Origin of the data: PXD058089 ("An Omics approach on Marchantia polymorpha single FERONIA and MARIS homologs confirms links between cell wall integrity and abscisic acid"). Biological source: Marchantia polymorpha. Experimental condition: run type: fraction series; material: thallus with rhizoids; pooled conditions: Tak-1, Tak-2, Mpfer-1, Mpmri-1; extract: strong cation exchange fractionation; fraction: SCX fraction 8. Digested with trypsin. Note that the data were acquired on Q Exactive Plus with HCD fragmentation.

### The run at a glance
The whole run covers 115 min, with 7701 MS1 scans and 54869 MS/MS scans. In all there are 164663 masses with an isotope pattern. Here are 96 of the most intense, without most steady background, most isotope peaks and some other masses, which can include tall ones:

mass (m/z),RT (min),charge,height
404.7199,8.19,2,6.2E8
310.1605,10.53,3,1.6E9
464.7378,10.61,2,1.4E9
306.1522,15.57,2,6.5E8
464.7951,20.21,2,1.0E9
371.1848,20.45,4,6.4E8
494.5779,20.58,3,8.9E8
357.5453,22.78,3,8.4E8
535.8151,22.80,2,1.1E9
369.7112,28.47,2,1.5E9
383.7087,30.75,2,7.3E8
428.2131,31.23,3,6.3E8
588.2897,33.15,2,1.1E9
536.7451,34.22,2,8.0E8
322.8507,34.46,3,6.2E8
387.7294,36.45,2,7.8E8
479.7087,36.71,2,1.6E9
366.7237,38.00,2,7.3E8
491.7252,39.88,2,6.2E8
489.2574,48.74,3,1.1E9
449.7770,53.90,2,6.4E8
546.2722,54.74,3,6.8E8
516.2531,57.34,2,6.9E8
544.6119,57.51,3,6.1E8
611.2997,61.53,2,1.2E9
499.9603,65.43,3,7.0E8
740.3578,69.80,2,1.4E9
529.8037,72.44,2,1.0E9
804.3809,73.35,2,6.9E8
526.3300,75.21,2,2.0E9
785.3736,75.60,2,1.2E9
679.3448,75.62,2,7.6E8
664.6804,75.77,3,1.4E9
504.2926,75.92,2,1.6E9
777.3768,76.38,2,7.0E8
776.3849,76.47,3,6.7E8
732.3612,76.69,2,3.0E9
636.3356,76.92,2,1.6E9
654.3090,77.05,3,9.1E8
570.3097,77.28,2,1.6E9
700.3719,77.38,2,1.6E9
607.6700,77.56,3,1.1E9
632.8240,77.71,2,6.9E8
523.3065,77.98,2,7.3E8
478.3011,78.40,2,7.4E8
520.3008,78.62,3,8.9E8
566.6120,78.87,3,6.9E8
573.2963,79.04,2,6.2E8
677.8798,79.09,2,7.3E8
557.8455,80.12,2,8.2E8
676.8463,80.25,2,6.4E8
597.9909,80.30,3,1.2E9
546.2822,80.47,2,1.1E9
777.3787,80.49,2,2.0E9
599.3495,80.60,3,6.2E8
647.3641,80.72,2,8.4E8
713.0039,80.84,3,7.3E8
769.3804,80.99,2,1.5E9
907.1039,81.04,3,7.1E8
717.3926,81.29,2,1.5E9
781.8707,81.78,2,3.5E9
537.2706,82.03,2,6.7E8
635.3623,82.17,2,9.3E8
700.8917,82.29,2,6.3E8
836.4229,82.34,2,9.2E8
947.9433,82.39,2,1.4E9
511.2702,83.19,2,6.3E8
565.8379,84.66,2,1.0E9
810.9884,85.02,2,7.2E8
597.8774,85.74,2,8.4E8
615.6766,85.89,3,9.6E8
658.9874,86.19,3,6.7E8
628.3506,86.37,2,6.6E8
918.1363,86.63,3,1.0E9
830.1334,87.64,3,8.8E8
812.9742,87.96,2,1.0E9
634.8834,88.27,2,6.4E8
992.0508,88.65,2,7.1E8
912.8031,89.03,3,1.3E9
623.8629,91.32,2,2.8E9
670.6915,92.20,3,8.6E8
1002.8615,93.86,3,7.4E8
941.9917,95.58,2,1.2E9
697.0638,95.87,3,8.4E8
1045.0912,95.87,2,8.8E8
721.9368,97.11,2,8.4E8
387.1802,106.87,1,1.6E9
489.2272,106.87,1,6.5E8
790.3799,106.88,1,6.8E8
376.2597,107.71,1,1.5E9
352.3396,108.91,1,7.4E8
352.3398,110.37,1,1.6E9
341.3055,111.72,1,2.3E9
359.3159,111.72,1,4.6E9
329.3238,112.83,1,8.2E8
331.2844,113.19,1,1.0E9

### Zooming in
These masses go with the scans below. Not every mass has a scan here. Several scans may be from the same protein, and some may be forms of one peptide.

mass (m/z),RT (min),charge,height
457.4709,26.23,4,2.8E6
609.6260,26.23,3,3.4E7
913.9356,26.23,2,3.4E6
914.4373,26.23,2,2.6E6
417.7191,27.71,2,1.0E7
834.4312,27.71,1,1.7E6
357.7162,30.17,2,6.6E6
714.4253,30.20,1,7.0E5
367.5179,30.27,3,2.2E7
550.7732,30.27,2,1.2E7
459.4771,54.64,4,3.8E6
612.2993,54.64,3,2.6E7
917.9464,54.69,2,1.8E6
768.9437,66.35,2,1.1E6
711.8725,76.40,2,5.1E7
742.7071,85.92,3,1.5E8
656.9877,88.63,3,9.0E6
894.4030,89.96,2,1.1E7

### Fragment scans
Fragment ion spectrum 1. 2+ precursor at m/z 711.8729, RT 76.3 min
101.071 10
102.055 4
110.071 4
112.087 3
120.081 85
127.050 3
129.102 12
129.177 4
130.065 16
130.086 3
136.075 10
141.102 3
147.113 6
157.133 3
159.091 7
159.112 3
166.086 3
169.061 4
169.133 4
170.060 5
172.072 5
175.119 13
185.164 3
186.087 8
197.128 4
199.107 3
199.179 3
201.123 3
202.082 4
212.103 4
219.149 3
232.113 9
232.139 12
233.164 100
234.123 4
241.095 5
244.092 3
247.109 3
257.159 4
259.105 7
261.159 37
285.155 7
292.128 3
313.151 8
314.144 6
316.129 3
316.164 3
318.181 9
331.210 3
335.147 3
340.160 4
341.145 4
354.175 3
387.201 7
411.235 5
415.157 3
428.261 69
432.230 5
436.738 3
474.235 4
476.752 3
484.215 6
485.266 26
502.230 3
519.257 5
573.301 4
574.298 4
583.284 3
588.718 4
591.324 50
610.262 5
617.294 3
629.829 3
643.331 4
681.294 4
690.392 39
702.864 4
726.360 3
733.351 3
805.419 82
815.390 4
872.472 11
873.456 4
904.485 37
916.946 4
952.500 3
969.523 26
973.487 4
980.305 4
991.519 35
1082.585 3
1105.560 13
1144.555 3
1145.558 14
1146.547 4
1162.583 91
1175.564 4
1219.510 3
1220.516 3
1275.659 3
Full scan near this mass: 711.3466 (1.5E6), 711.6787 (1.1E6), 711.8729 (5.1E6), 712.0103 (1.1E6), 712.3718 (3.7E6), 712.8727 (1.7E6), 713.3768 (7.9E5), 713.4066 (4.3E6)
Fragment assignments: immonium R-NH3 at 112.087; immonium F at 120.081; immonium Y at 136.075; internal PV-CO at 169.133; internal GN at 172.072; y1 at 175.119; internal PV at 197.128; internal NS at 202.082; y2 at 232.139; a2 at 233.164; internal GNS-H2O at 241.095; internal GNS at 259.105; b2 at 261.159; internal LGN at 285.155; b3 at 318.181; y3 at 331.210; y4-NH3 at 411.235; y4 at 428.261; b5-NH3 at 502.230; b5 at 519.257; y5-NH3 at 574.298; y5 at 591.324; y12-NH3^2+ at 629.829; y6 at 690.392; p-H2O^2+ at 702.864; b7 at 733.351; y7 at 805.419; b8-NH3 at 815.390; y8 at 904.485; y9 at 991.519; y10 at 1105.560; y11-NH3 at 1145.558; y11 at 1162.583; y12 at 1275.659
Hits:
  FLGNSVDVYPVGR, probability 99%
From: Oxysterol-binding protein (AXG93_2278s1210, A0A176WI65)

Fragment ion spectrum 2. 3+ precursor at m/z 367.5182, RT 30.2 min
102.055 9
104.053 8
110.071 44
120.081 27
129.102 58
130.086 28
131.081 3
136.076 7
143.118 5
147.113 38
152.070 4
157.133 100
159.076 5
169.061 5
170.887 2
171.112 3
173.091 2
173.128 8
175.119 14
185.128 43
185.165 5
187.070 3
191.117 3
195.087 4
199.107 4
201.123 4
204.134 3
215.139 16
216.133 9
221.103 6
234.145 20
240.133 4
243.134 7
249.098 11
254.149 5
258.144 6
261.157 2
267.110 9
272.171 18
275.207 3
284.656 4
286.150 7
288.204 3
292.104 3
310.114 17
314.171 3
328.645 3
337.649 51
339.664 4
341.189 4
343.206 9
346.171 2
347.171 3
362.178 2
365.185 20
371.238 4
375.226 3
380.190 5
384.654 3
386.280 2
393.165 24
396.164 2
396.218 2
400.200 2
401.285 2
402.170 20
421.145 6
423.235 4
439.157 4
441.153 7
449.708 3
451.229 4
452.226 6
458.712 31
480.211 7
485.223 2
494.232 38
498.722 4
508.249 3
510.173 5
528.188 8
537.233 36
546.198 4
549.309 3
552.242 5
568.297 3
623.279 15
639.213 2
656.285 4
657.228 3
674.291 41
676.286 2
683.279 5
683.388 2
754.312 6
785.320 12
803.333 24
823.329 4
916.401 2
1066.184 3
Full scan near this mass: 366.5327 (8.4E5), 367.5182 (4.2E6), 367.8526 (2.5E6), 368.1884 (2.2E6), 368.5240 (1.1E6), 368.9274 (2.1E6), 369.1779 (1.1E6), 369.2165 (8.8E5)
Fragment assignments: immonium E at 102.055; immonium M at 104.053; immonium H at 110.071; y1-H2O at 129.102; y1-NH3 at 130.086; y1 at 147.113; a2 at 157.133; b2 at 185.128; internal HG at 195.087; internal LE-CO at 215.139; y2-H2O at 216.133; y2 at 234.145; internal LE at 243.134; internal EH-H2O at 249.098; internal EH at 267.110; internal HGD at 310.114; internal ALE at 314.171; y6-H2O^2+ at 328.645; y6^2+ at 337.649; y3-H2O at 347.171; y3 at 365.185; internal LEH at 380.190; y7-H2O^2+ at 393.165; y7^2+ at 402.170; internal EHGD at 439.157; internal HGDM at 441.153; y8-H2O^2+ at 449.708; internal ALEH at 451.229; y8^2+ at 458.712; y4 at 480.211; y9-H2O^2+ at 485.223; y9^2+ at 494.232; y5 at 537.233; y6-H2O at 656.285; y6 at 674.291; y7-H2O at 785.320; y7 at 803.333
Hits:
  LALEHGDMSK, probability 99%
From: Oxysterol-binding protein (AXG93_2278s1210, A0A176WI65)

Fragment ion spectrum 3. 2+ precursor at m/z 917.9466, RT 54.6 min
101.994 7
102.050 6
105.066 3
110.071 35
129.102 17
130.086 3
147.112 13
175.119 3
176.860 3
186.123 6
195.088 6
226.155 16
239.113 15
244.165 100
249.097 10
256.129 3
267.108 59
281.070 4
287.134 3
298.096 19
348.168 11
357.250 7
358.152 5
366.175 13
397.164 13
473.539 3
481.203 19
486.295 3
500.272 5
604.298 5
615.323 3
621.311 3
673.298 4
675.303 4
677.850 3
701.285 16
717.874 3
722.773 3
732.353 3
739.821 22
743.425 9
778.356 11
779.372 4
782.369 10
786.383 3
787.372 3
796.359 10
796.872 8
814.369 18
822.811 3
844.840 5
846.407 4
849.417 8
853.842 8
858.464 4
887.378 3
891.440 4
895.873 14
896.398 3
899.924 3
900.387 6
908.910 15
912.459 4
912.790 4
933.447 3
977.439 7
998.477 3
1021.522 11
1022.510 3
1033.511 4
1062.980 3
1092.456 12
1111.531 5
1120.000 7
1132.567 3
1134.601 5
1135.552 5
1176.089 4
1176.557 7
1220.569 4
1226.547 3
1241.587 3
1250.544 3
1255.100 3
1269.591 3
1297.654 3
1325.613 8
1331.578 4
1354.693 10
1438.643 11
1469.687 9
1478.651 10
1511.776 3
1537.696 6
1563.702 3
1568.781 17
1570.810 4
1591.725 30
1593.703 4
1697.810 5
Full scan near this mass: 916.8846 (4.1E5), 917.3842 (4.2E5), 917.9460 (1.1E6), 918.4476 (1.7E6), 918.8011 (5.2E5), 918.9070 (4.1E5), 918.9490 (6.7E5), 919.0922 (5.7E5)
Fragment assignments: immonium H at 110.071; y1-H2O at 129.102; y1-NH3 at 130.086; y1 at 147.112; y2-H2O at 226.155; a2 at 239.113; y2 at 244.165; b2-H2O at 249.097; b2 at 267.108; b3-H2O at 348.168; y3 at 357.250; b3 at 366.175; b4 at 481.203; y4 at 486.295; internal KEEI at 500.272; y5 at 615.323; b11^2+ at 675.303; y11^2+ at 677.850; b6 at 701.285; b12^2+ at 739.821; y6 at 743.425; b13-H2O^2+ at 787.372; b13^2+ at 796.359; b7 at 814.369; y14^2+ at 849.417; y7 at 858.464; b8 at 977.439; y8 at 1021.522; b9 at 1092.456; y9 at 1134.601; b10 at 1220.569; y10 at 1297.654; b11-H2O at 1331.578; y11 at 1354.693; y12 at 1469.687; b12 at 1478.651; y13 at 1568.781; b13 at 1591.725; y14 at 1697.810
Hits:
  HEVDGYIYDKEEIPK, probability 99%
From: Oxysterol-binding protein (AXG93_2278s1210, A0A176WI65)

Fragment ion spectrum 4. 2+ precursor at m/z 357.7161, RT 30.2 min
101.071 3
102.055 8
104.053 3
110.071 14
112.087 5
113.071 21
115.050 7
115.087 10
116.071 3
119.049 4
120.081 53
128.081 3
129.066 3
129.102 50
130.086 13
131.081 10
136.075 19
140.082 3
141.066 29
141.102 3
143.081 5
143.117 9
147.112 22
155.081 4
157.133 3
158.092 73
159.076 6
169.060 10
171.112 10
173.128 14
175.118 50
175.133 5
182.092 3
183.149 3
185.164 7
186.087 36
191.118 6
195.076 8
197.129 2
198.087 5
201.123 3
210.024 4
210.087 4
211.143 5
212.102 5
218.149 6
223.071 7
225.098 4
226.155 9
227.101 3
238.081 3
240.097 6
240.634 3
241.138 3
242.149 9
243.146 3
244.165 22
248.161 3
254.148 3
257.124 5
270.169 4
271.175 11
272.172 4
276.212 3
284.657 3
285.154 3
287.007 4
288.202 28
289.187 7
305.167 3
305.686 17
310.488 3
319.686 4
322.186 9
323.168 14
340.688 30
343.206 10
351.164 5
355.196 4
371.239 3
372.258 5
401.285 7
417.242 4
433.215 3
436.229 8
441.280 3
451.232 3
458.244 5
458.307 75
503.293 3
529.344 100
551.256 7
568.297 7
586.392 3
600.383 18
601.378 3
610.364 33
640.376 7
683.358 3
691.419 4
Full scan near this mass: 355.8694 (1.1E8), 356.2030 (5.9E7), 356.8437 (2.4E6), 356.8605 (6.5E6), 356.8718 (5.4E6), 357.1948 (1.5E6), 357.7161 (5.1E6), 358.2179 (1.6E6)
Fragment assignments: immonium R-NH3 at 112.087; a2 at 158.092; b2-NH3 at 169.060; y1 at 175.118; b2 at 186.087; b3-NH3 at 240.097; internal AGL at 242.149; b3 at 257.124; y2-NH3 at 271.175; y2 at 288.202; y3 at 401.285; y4-NH3 at 441.280; y4 at 458.307; y5 at 529.344; y6 at 600.383
Hits:
  NAAGLLR, probability 85%
  NAAGLIR, probability 10%
Mass alone cannot separate the I and L versions.
From: peroxidase (AXG93_1054s1650, A0A176WMJ6)

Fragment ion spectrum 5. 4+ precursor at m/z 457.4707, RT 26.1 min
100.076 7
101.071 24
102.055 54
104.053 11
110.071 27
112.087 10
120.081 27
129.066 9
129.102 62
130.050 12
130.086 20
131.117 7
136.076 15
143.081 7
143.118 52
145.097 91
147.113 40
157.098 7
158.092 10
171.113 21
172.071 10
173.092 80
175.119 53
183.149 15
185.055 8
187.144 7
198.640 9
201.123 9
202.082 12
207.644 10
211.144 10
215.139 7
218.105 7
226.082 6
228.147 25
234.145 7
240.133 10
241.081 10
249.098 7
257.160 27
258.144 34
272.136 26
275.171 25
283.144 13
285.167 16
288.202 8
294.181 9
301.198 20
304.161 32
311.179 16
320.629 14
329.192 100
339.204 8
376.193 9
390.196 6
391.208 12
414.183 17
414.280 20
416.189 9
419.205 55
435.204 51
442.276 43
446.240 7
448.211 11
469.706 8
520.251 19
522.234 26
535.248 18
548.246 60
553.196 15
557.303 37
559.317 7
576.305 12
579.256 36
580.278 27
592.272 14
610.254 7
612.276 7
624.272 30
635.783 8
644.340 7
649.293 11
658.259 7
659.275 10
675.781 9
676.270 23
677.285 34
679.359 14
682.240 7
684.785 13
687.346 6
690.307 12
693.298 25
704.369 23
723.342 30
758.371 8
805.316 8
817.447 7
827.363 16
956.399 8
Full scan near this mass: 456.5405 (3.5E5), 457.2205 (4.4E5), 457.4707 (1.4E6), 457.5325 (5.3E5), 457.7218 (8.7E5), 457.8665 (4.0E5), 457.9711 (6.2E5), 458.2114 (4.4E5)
Fragment assignments: immonium Q at 101.071; immonium E at 102.055; immonium H at 110.071; immonium R-NH3 at 112.087; y1-H2O at 129.102; y1-NH3 at 130.086; y1 at 147.113; b2 at 228.147; y2-H2O at 257.160; y2-NH3 at 258.144; y2 at 275.171; a3 at 301.198; b3-H2O at 311.179; b3 at 329.192; y3 at 390.196; y7^2+ at 414.183; a4 at 414.280; b4 at 442.276; y8-H2O^2+ at 469.706; y9^2+ at 535.248; b5 at 557.303; y10^2+ at 592.272; y11^2+ at 635.783; b6 at 644.340; y12-NH3^2+ at 684.785; y6 at 690.307; y12^2+ at 693.298; b7 at 758.371; y7 at 827.363; y8 at 956.399
Hits:
  RATIDSNLEHDNADQK, probability 99%
From: Oxysterol-binding protein (AXG93_2278s1210, A0A176WI65)
Probably mixed in: RDFEENGSMER (3+), giving y1 at 175.119; b2 at 272.136; y2 at 304.161; b3 at 419.205; y3 at 435.204; y4 at 522.234; b4 at 548.246; y5 at 579.256; b5 at 677.285

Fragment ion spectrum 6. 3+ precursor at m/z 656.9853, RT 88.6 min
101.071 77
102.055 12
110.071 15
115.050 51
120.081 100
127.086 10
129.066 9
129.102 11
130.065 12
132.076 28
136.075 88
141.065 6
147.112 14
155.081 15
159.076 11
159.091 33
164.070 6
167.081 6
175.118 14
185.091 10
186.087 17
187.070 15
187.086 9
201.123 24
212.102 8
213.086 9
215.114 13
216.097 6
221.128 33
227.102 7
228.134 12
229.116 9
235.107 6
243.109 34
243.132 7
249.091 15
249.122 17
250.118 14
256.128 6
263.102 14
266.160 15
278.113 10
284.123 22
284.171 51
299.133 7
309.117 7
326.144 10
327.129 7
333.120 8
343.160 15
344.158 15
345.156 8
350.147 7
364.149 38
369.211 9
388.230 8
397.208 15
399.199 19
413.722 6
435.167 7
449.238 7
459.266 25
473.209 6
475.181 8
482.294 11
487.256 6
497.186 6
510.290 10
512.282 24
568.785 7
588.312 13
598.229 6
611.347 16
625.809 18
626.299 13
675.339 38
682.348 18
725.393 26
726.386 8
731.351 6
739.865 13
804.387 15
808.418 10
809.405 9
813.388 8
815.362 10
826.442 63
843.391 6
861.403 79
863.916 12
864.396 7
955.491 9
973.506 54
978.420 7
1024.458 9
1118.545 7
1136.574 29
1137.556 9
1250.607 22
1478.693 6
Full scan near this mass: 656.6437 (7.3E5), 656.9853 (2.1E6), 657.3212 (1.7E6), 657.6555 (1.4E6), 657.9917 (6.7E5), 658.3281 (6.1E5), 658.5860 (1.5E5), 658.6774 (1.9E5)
Fragment assignments: immonium Q at 101.071; immonium H at 110.071; b2 at 115.050; immonium F at 120.081; y1-H2O at 129.102; immonium Y at 136.075; y1 at 147.112; internal GQ at 186.087; internal DI-CO at 201.123; a3 at 215.114; internal TN at 216.097; internal TF-CO at 221.128; internal IN at 228.134; internal DI at 229.116; internal FD-CO at 235.107; b3 at 243.109; internal TF at 249.122; internal NY-CO at 250.118; internal FD at 263.102; y2-H2O at 266.160; internal NY at 278.113; y2 at 284.171; b4-H2O at 326.144; b4-NH3 at 327.129; internal DIN at 343.160; b4 at 344.158; internal TFD at 364.149; y3 at 399.199; y7^2+ at 413.722; b5-H2O at 473.209; y8^2+ at 487.256; y4 at 512.282; y9^2+ at 568.785; y5 at 611.347; y10^2+ at 625.809; y11^2+ at 682.348; y6 at 725.393; y12-NH3^2+ at 731.351; y12^2+ at 739.865; y13-H2O^2+ at 804.387; y7-H2O at 808.418; y7-NH3 at 809.405; y13^2+ at 813.388; b8-H2O at 815.362; y7 at 826.442; y14^2+ at 863.916; y8-H2O at 955.491; y8 at 973.506; b9-H2O at 978.420; y9-H2O at 1118.545; y9 at 1136.574; y10 at 1250.607
Hits:
  GGQTFDINYFTNVLDHK, probability 99%
From: peroxidase (AXG93_1054s1650, A0A176WMJ6)

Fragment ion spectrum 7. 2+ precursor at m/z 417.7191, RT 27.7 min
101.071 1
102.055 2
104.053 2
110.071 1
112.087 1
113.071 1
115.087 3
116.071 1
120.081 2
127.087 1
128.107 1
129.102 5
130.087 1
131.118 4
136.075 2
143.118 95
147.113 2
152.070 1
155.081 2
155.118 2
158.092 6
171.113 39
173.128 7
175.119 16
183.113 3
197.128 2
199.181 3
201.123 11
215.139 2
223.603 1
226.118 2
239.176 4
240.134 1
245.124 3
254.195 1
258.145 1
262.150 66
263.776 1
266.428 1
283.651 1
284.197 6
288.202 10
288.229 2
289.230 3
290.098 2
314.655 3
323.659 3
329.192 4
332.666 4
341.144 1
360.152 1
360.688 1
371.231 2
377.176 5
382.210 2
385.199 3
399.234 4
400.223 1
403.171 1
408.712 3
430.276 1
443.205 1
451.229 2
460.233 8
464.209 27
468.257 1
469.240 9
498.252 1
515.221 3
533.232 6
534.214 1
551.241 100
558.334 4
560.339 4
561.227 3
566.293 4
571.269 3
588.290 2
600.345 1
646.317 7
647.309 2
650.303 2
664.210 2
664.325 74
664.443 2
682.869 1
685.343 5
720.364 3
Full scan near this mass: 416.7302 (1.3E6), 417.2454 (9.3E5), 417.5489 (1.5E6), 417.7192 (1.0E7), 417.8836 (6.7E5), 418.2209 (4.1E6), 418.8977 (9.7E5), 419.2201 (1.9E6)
Fragment assignments: immonium R-NH3 at 112.087; a2 at 143.118; y1-NH3 at 158.092; b2 at 171.113; internal LS-CO at 173.128; y1 at 175.119; internal LS-H2O at 183.113; internal LS at 201.123; y4-H2O^2+ at 223.603; y2-NH3 at 245.124; y2 at 262.150; b3 at 284.197; internal SSD at 290.098; y6-H2O^2+ at 323.659; y6^2+ at 332.666; y3-NH3 at 360.152; b4 at 371.231; y3 at 377.176; p-H2O^2+ at 408.712; y4 at 464.209; y5-H2O at 533.232; y5-NH3 at 534.214; y5 at 551.241; y6-H2O at 646.317; y6 at 664.325
Hits:
  GLLSSDSR, probability 99%
From: Oxysterol-binding protein (AXG93_2278s1210, A0A176WI65)

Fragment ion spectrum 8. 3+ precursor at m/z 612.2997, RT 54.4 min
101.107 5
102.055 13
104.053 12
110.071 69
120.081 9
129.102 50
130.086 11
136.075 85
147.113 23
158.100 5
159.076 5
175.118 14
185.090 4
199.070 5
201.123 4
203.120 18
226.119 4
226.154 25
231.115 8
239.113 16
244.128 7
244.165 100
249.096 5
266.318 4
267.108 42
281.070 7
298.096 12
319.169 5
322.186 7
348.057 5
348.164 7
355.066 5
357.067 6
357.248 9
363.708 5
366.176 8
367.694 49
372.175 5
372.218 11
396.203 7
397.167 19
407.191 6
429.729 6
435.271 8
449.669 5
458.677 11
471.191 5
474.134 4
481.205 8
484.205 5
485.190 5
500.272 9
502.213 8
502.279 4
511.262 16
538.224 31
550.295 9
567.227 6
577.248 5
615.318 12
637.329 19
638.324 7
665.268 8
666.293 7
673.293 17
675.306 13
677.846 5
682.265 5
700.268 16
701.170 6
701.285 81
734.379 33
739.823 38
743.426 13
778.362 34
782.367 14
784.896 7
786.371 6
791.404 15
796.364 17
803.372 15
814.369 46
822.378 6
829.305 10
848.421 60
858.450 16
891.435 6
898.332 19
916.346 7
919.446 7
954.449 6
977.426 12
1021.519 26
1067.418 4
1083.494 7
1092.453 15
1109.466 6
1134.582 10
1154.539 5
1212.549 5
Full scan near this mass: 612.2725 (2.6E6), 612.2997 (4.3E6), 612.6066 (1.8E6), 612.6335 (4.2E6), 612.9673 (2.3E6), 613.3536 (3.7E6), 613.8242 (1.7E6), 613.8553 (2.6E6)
Same neutral mass as scan 3, in a different charge state and at about the same time. Shared peaks include scan 3's b13^2+, y1, y2, y3, y6, y7, y8 and y11^2+.
Fragment assignments: immonium K at 101.107; immonium E at 102.055; immonium H at 110.071; y1-H2O at 129.102; y1-NH3 at 130.086; immonium Y at 136.075; y1 at 147.113; y2-H2O at 226.154; a2 at 239.113; internal DK at 244.128; y2 at 244.165; b2-H2O at 249.096; b2 at 267.108; b3-H2O at 348.164; y3 at 357.248; y6-NH3^2+ at 363.708; b3 at 366.176; internal EEI at 372.175; y6^2+ at 372.218; internal YDK at 407.191; y7^2+ at 429.729; b4 at 481.205; internal KEEI at 500.272; internal DKEE at 502.213; y8^2+ at 511.262; b5 at 538.224; b11-H2O^2+ at 666.293; a6 at 673.293; b11^2+ at 675.306; y11^2+ at 677.846; b6 at 701.285; b12^2+ at 739.823; y6 at 743.426; y13^2+ at 784.896; a7 at 786.371; b13^2+ at 796.364; b7 at 814.369; y7 at 858.450; b8 at 977.426; y8 at 1021.519; b9 at 1092.453
Hits:
  HEVDGYIYDKEEIPK, probability 99%
From: Oxysterol-binding protein (AXG93_2278s1210, A0A176WI65)

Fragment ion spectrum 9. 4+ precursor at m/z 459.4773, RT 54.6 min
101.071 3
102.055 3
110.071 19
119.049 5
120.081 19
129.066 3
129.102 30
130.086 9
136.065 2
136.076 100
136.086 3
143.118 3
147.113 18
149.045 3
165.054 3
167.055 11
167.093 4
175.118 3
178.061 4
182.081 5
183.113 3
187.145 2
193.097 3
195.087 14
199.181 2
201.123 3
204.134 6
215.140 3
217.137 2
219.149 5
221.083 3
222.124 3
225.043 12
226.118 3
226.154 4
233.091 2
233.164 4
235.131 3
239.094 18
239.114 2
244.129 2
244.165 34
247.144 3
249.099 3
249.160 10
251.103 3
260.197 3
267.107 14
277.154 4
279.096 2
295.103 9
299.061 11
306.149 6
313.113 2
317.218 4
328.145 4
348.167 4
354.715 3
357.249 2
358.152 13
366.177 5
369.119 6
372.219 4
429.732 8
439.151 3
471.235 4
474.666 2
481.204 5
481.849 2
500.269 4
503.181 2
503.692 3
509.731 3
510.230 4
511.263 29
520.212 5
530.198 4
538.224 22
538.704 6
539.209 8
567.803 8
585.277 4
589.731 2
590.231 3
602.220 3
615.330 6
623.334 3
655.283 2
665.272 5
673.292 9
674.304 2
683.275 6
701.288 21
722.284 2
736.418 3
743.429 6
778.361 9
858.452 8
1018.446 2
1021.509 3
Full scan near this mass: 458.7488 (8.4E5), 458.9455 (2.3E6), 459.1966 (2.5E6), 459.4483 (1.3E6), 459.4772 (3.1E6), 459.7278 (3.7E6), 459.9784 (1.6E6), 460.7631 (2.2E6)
Same neutral mass as scan 3, at another charge and at about the same time. Recurring here: scan 3's b6, y1, y2, y3, y5, y6, y7 and y8.
Fragment assignments: immonium E at 102.055; immonium H at 110.071; y1-H2O at 129.102; y1-NH3 at 130.086; immonium Y at 136.076; y1 at 147.113; y2-H2O at 226.154; a2 at 239.114; internal DK at 244.129; y2 at 244.165; b2-H2O at 249.099; internal YI-CO at 249.160; internal YD-CO at 251.103; b2 at 267.107; internal YI at 277.154; internal YD at 279.096; b3-H2O at 348.167; y3 at 357.249; b3 at 366.177; y6^2+ at 372.219; y7^2+ at 429.732; b4 at 481.204; internal KEEI at 500.269; a5 at 510.230; y8^2+ at 511.263; b5-H2O at 520.212; b5 at 538.224; y9^2+ at 567.803; y5 at 615.330; a6 at 673.292; b6-H2O at 683.275; b6 at 701.288; y6 at 743.429; y7 at 858.452; y8 at 1021.509
Hits:
  HEVDGYIYDKEEIPK, probability 99%
From: Oxysterol-binding protein (AXG93_2278s1210, A0A176WI65)

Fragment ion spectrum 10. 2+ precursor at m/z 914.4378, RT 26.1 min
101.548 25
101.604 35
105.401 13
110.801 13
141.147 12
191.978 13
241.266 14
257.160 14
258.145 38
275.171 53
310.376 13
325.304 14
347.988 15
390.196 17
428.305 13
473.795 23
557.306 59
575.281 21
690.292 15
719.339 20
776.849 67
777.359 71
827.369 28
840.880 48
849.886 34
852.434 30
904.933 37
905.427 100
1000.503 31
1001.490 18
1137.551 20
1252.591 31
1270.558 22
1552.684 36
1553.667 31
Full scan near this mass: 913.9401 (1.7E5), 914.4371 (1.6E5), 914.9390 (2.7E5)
Fragment assignments: y2-H2O at 257.160; y2-NH3 at 258.145; y2 at 275.171; y3 at 390.196; b5 at 557.306; y5 at 575.281; y6 at 690.292; b13^2+ at 719.339; b14^2+ at 776.849; y7 at 827.369; b15^2+ at 840.880; p-H2O^2+ at 904.933; p-NH3^2+ at 905.427; b9 at 1000.503; b10 at 1137.551; b11 at 1252.591; y11 at 1270.558; b14 at 1552.684
Hits:
  RATIDSNLEHDNADQK picked at isotope +1, probability 90%
From: Oxysterol-binding protein (AXG93_2278s1210, A0A176WI65)

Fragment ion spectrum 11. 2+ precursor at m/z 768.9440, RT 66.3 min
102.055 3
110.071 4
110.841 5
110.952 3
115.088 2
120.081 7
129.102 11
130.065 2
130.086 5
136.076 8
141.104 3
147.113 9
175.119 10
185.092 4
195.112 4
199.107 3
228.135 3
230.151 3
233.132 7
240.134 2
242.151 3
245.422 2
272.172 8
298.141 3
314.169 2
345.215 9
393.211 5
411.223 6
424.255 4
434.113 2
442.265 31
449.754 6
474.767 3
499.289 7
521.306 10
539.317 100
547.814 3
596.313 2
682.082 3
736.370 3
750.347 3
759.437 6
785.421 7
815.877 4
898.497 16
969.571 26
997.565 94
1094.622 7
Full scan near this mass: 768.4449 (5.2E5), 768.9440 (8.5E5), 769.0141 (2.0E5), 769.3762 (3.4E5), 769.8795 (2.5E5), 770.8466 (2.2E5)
Fragment assignments: immonium E at 102.055; y1-H2O at 129.102; y1-NH3 at 130.086; y1 at 147.113; internal PP at 195.112; internal PT at 199.107; y2-H2O at 230.151; y3 at 345.215; b7^2+ at 393.211; y4-H2O at 424.255; y4 at 442.265; b8^2+ at 449.754; b9^2+ at 499.289; y5-H2O at 521.306; y5 at 539.317; b10^2+ at 547.814; p-H2O^2+ at 759.437; b7 at 785.421; b8 at 898.497; a9 at 969.571; b9 at 997.565; b10 at 1094.622
Hits:
  RTGEVLELVPPPTK picked at isotope +1, probability 90%
From: Oxysterol-binding protein (AXG93_2278s1210, A0A176WI65)

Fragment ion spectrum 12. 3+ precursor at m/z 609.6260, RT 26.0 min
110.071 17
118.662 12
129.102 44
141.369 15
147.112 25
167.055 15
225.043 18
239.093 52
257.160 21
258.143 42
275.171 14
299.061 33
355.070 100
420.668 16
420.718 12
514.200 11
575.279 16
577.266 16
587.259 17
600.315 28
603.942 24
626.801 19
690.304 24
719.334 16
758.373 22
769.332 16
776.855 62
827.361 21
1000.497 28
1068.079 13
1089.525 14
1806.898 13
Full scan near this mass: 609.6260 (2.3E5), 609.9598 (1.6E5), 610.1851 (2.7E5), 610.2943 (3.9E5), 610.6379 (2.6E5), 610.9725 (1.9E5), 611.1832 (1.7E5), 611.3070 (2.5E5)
The same neutral mass as scan 5, at another charge and at about the same time. The peaks in common include scan 5's b7, y1, y2, y6 and y7.
Fragment assignments: immonium H at 110.071; y1-H2O at 129.102; y1 at 147.112; y2-H2O at 257.160; y2-NH3 at 258.143; y2 at 275.171; y5 at 575.279; p-NH3^3+ at 603.942; b11^2+ at 626.801; y6 at 690.304; b13^2+ at 719.334; b7 at 758.373; b14^2+ at 776.855; y7 at 827.361; b9 at 1000.497
Hits:
  RATIDSNLEHDNADQK, probability 90%
From: Oxysterol-binding protein (AXG93_2278s1210, A0A176WI65)

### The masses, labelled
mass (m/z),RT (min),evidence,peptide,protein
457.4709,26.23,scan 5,RATIDSNLEHDNADQK,Oxysterol-binding protein (A0A176WI65)
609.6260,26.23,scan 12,RATIDSNLEHDNADQK,Oxysterol-binding protein (A0A176WI65)
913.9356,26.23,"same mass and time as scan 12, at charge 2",RATIDSNLEHDNADQK,Oxysterol-binding protein (A0A176WI65)
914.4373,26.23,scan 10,RATIDSNLEHDNADQK picked at isotope +1,Oxysterol-binding protein (A0A176WI65)
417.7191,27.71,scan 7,GLLSSDSR,Oxysterol-binding protein (A0A176WI65)
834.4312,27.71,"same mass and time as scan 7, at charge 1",GLLSSDSR,Oxysterol-binding protein (A0A176WI65)
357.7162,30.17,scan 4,NAAGLLR,peroxidase (A0A176WMJ6)
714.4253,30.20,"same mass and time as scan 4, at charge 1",NAAGLLR,peroxidase (A0A176WMJ6)
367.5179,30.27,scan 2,LALEHGDMSK,Oxysterol-binding protein (A0A176WI65)
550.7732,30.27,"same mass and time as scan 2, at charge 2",LALEHGDMSK,Oxysterol-binding protein (A0A176WI65)
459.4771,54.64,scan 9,HEVDGYIYDKEEIPK,Oxysterol-binding protein (A0A176WI65)
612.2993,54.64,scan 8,HEVDGYIYDKEEIPK,Oxysterol-binding protein (A0A176WI65)
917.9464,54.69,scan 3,HEVDGYIYDKEEIPK,Oxysterol-binding protein (A0A176WI65)
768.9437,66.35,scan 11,RTGEVLELVPPPTK picked at isotope +1,Oxysterol-binding protein (A0A176WI65)
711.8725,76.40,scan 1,FLGNSVDVYPVGR,Oxysterol-binding protein (A0A176WI65)
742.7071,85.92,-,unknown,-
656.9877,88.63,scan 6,GGQTFDINYFTNVLDHK,peroxidase (A0A176WMJ6)
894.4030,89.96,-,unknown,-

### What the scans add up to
- Scans 1, 2, 3, 5, 7, 8, 9, 10, 11 and 12: 6 peptides of Oxysterol-binding protein (AXG93_2278s1210, A0A176WI65). These scans cover residues 288-300, 307-320, 363-377, 438-445, 451-460 and 518-533 of its 564 residues.
- Scans 4 and 6: 2 peptides of peroxidase (AXG93_1054s1650, A0A176WMJ6). These scans cover residues 158-164 and 352-368 of its 430 residues.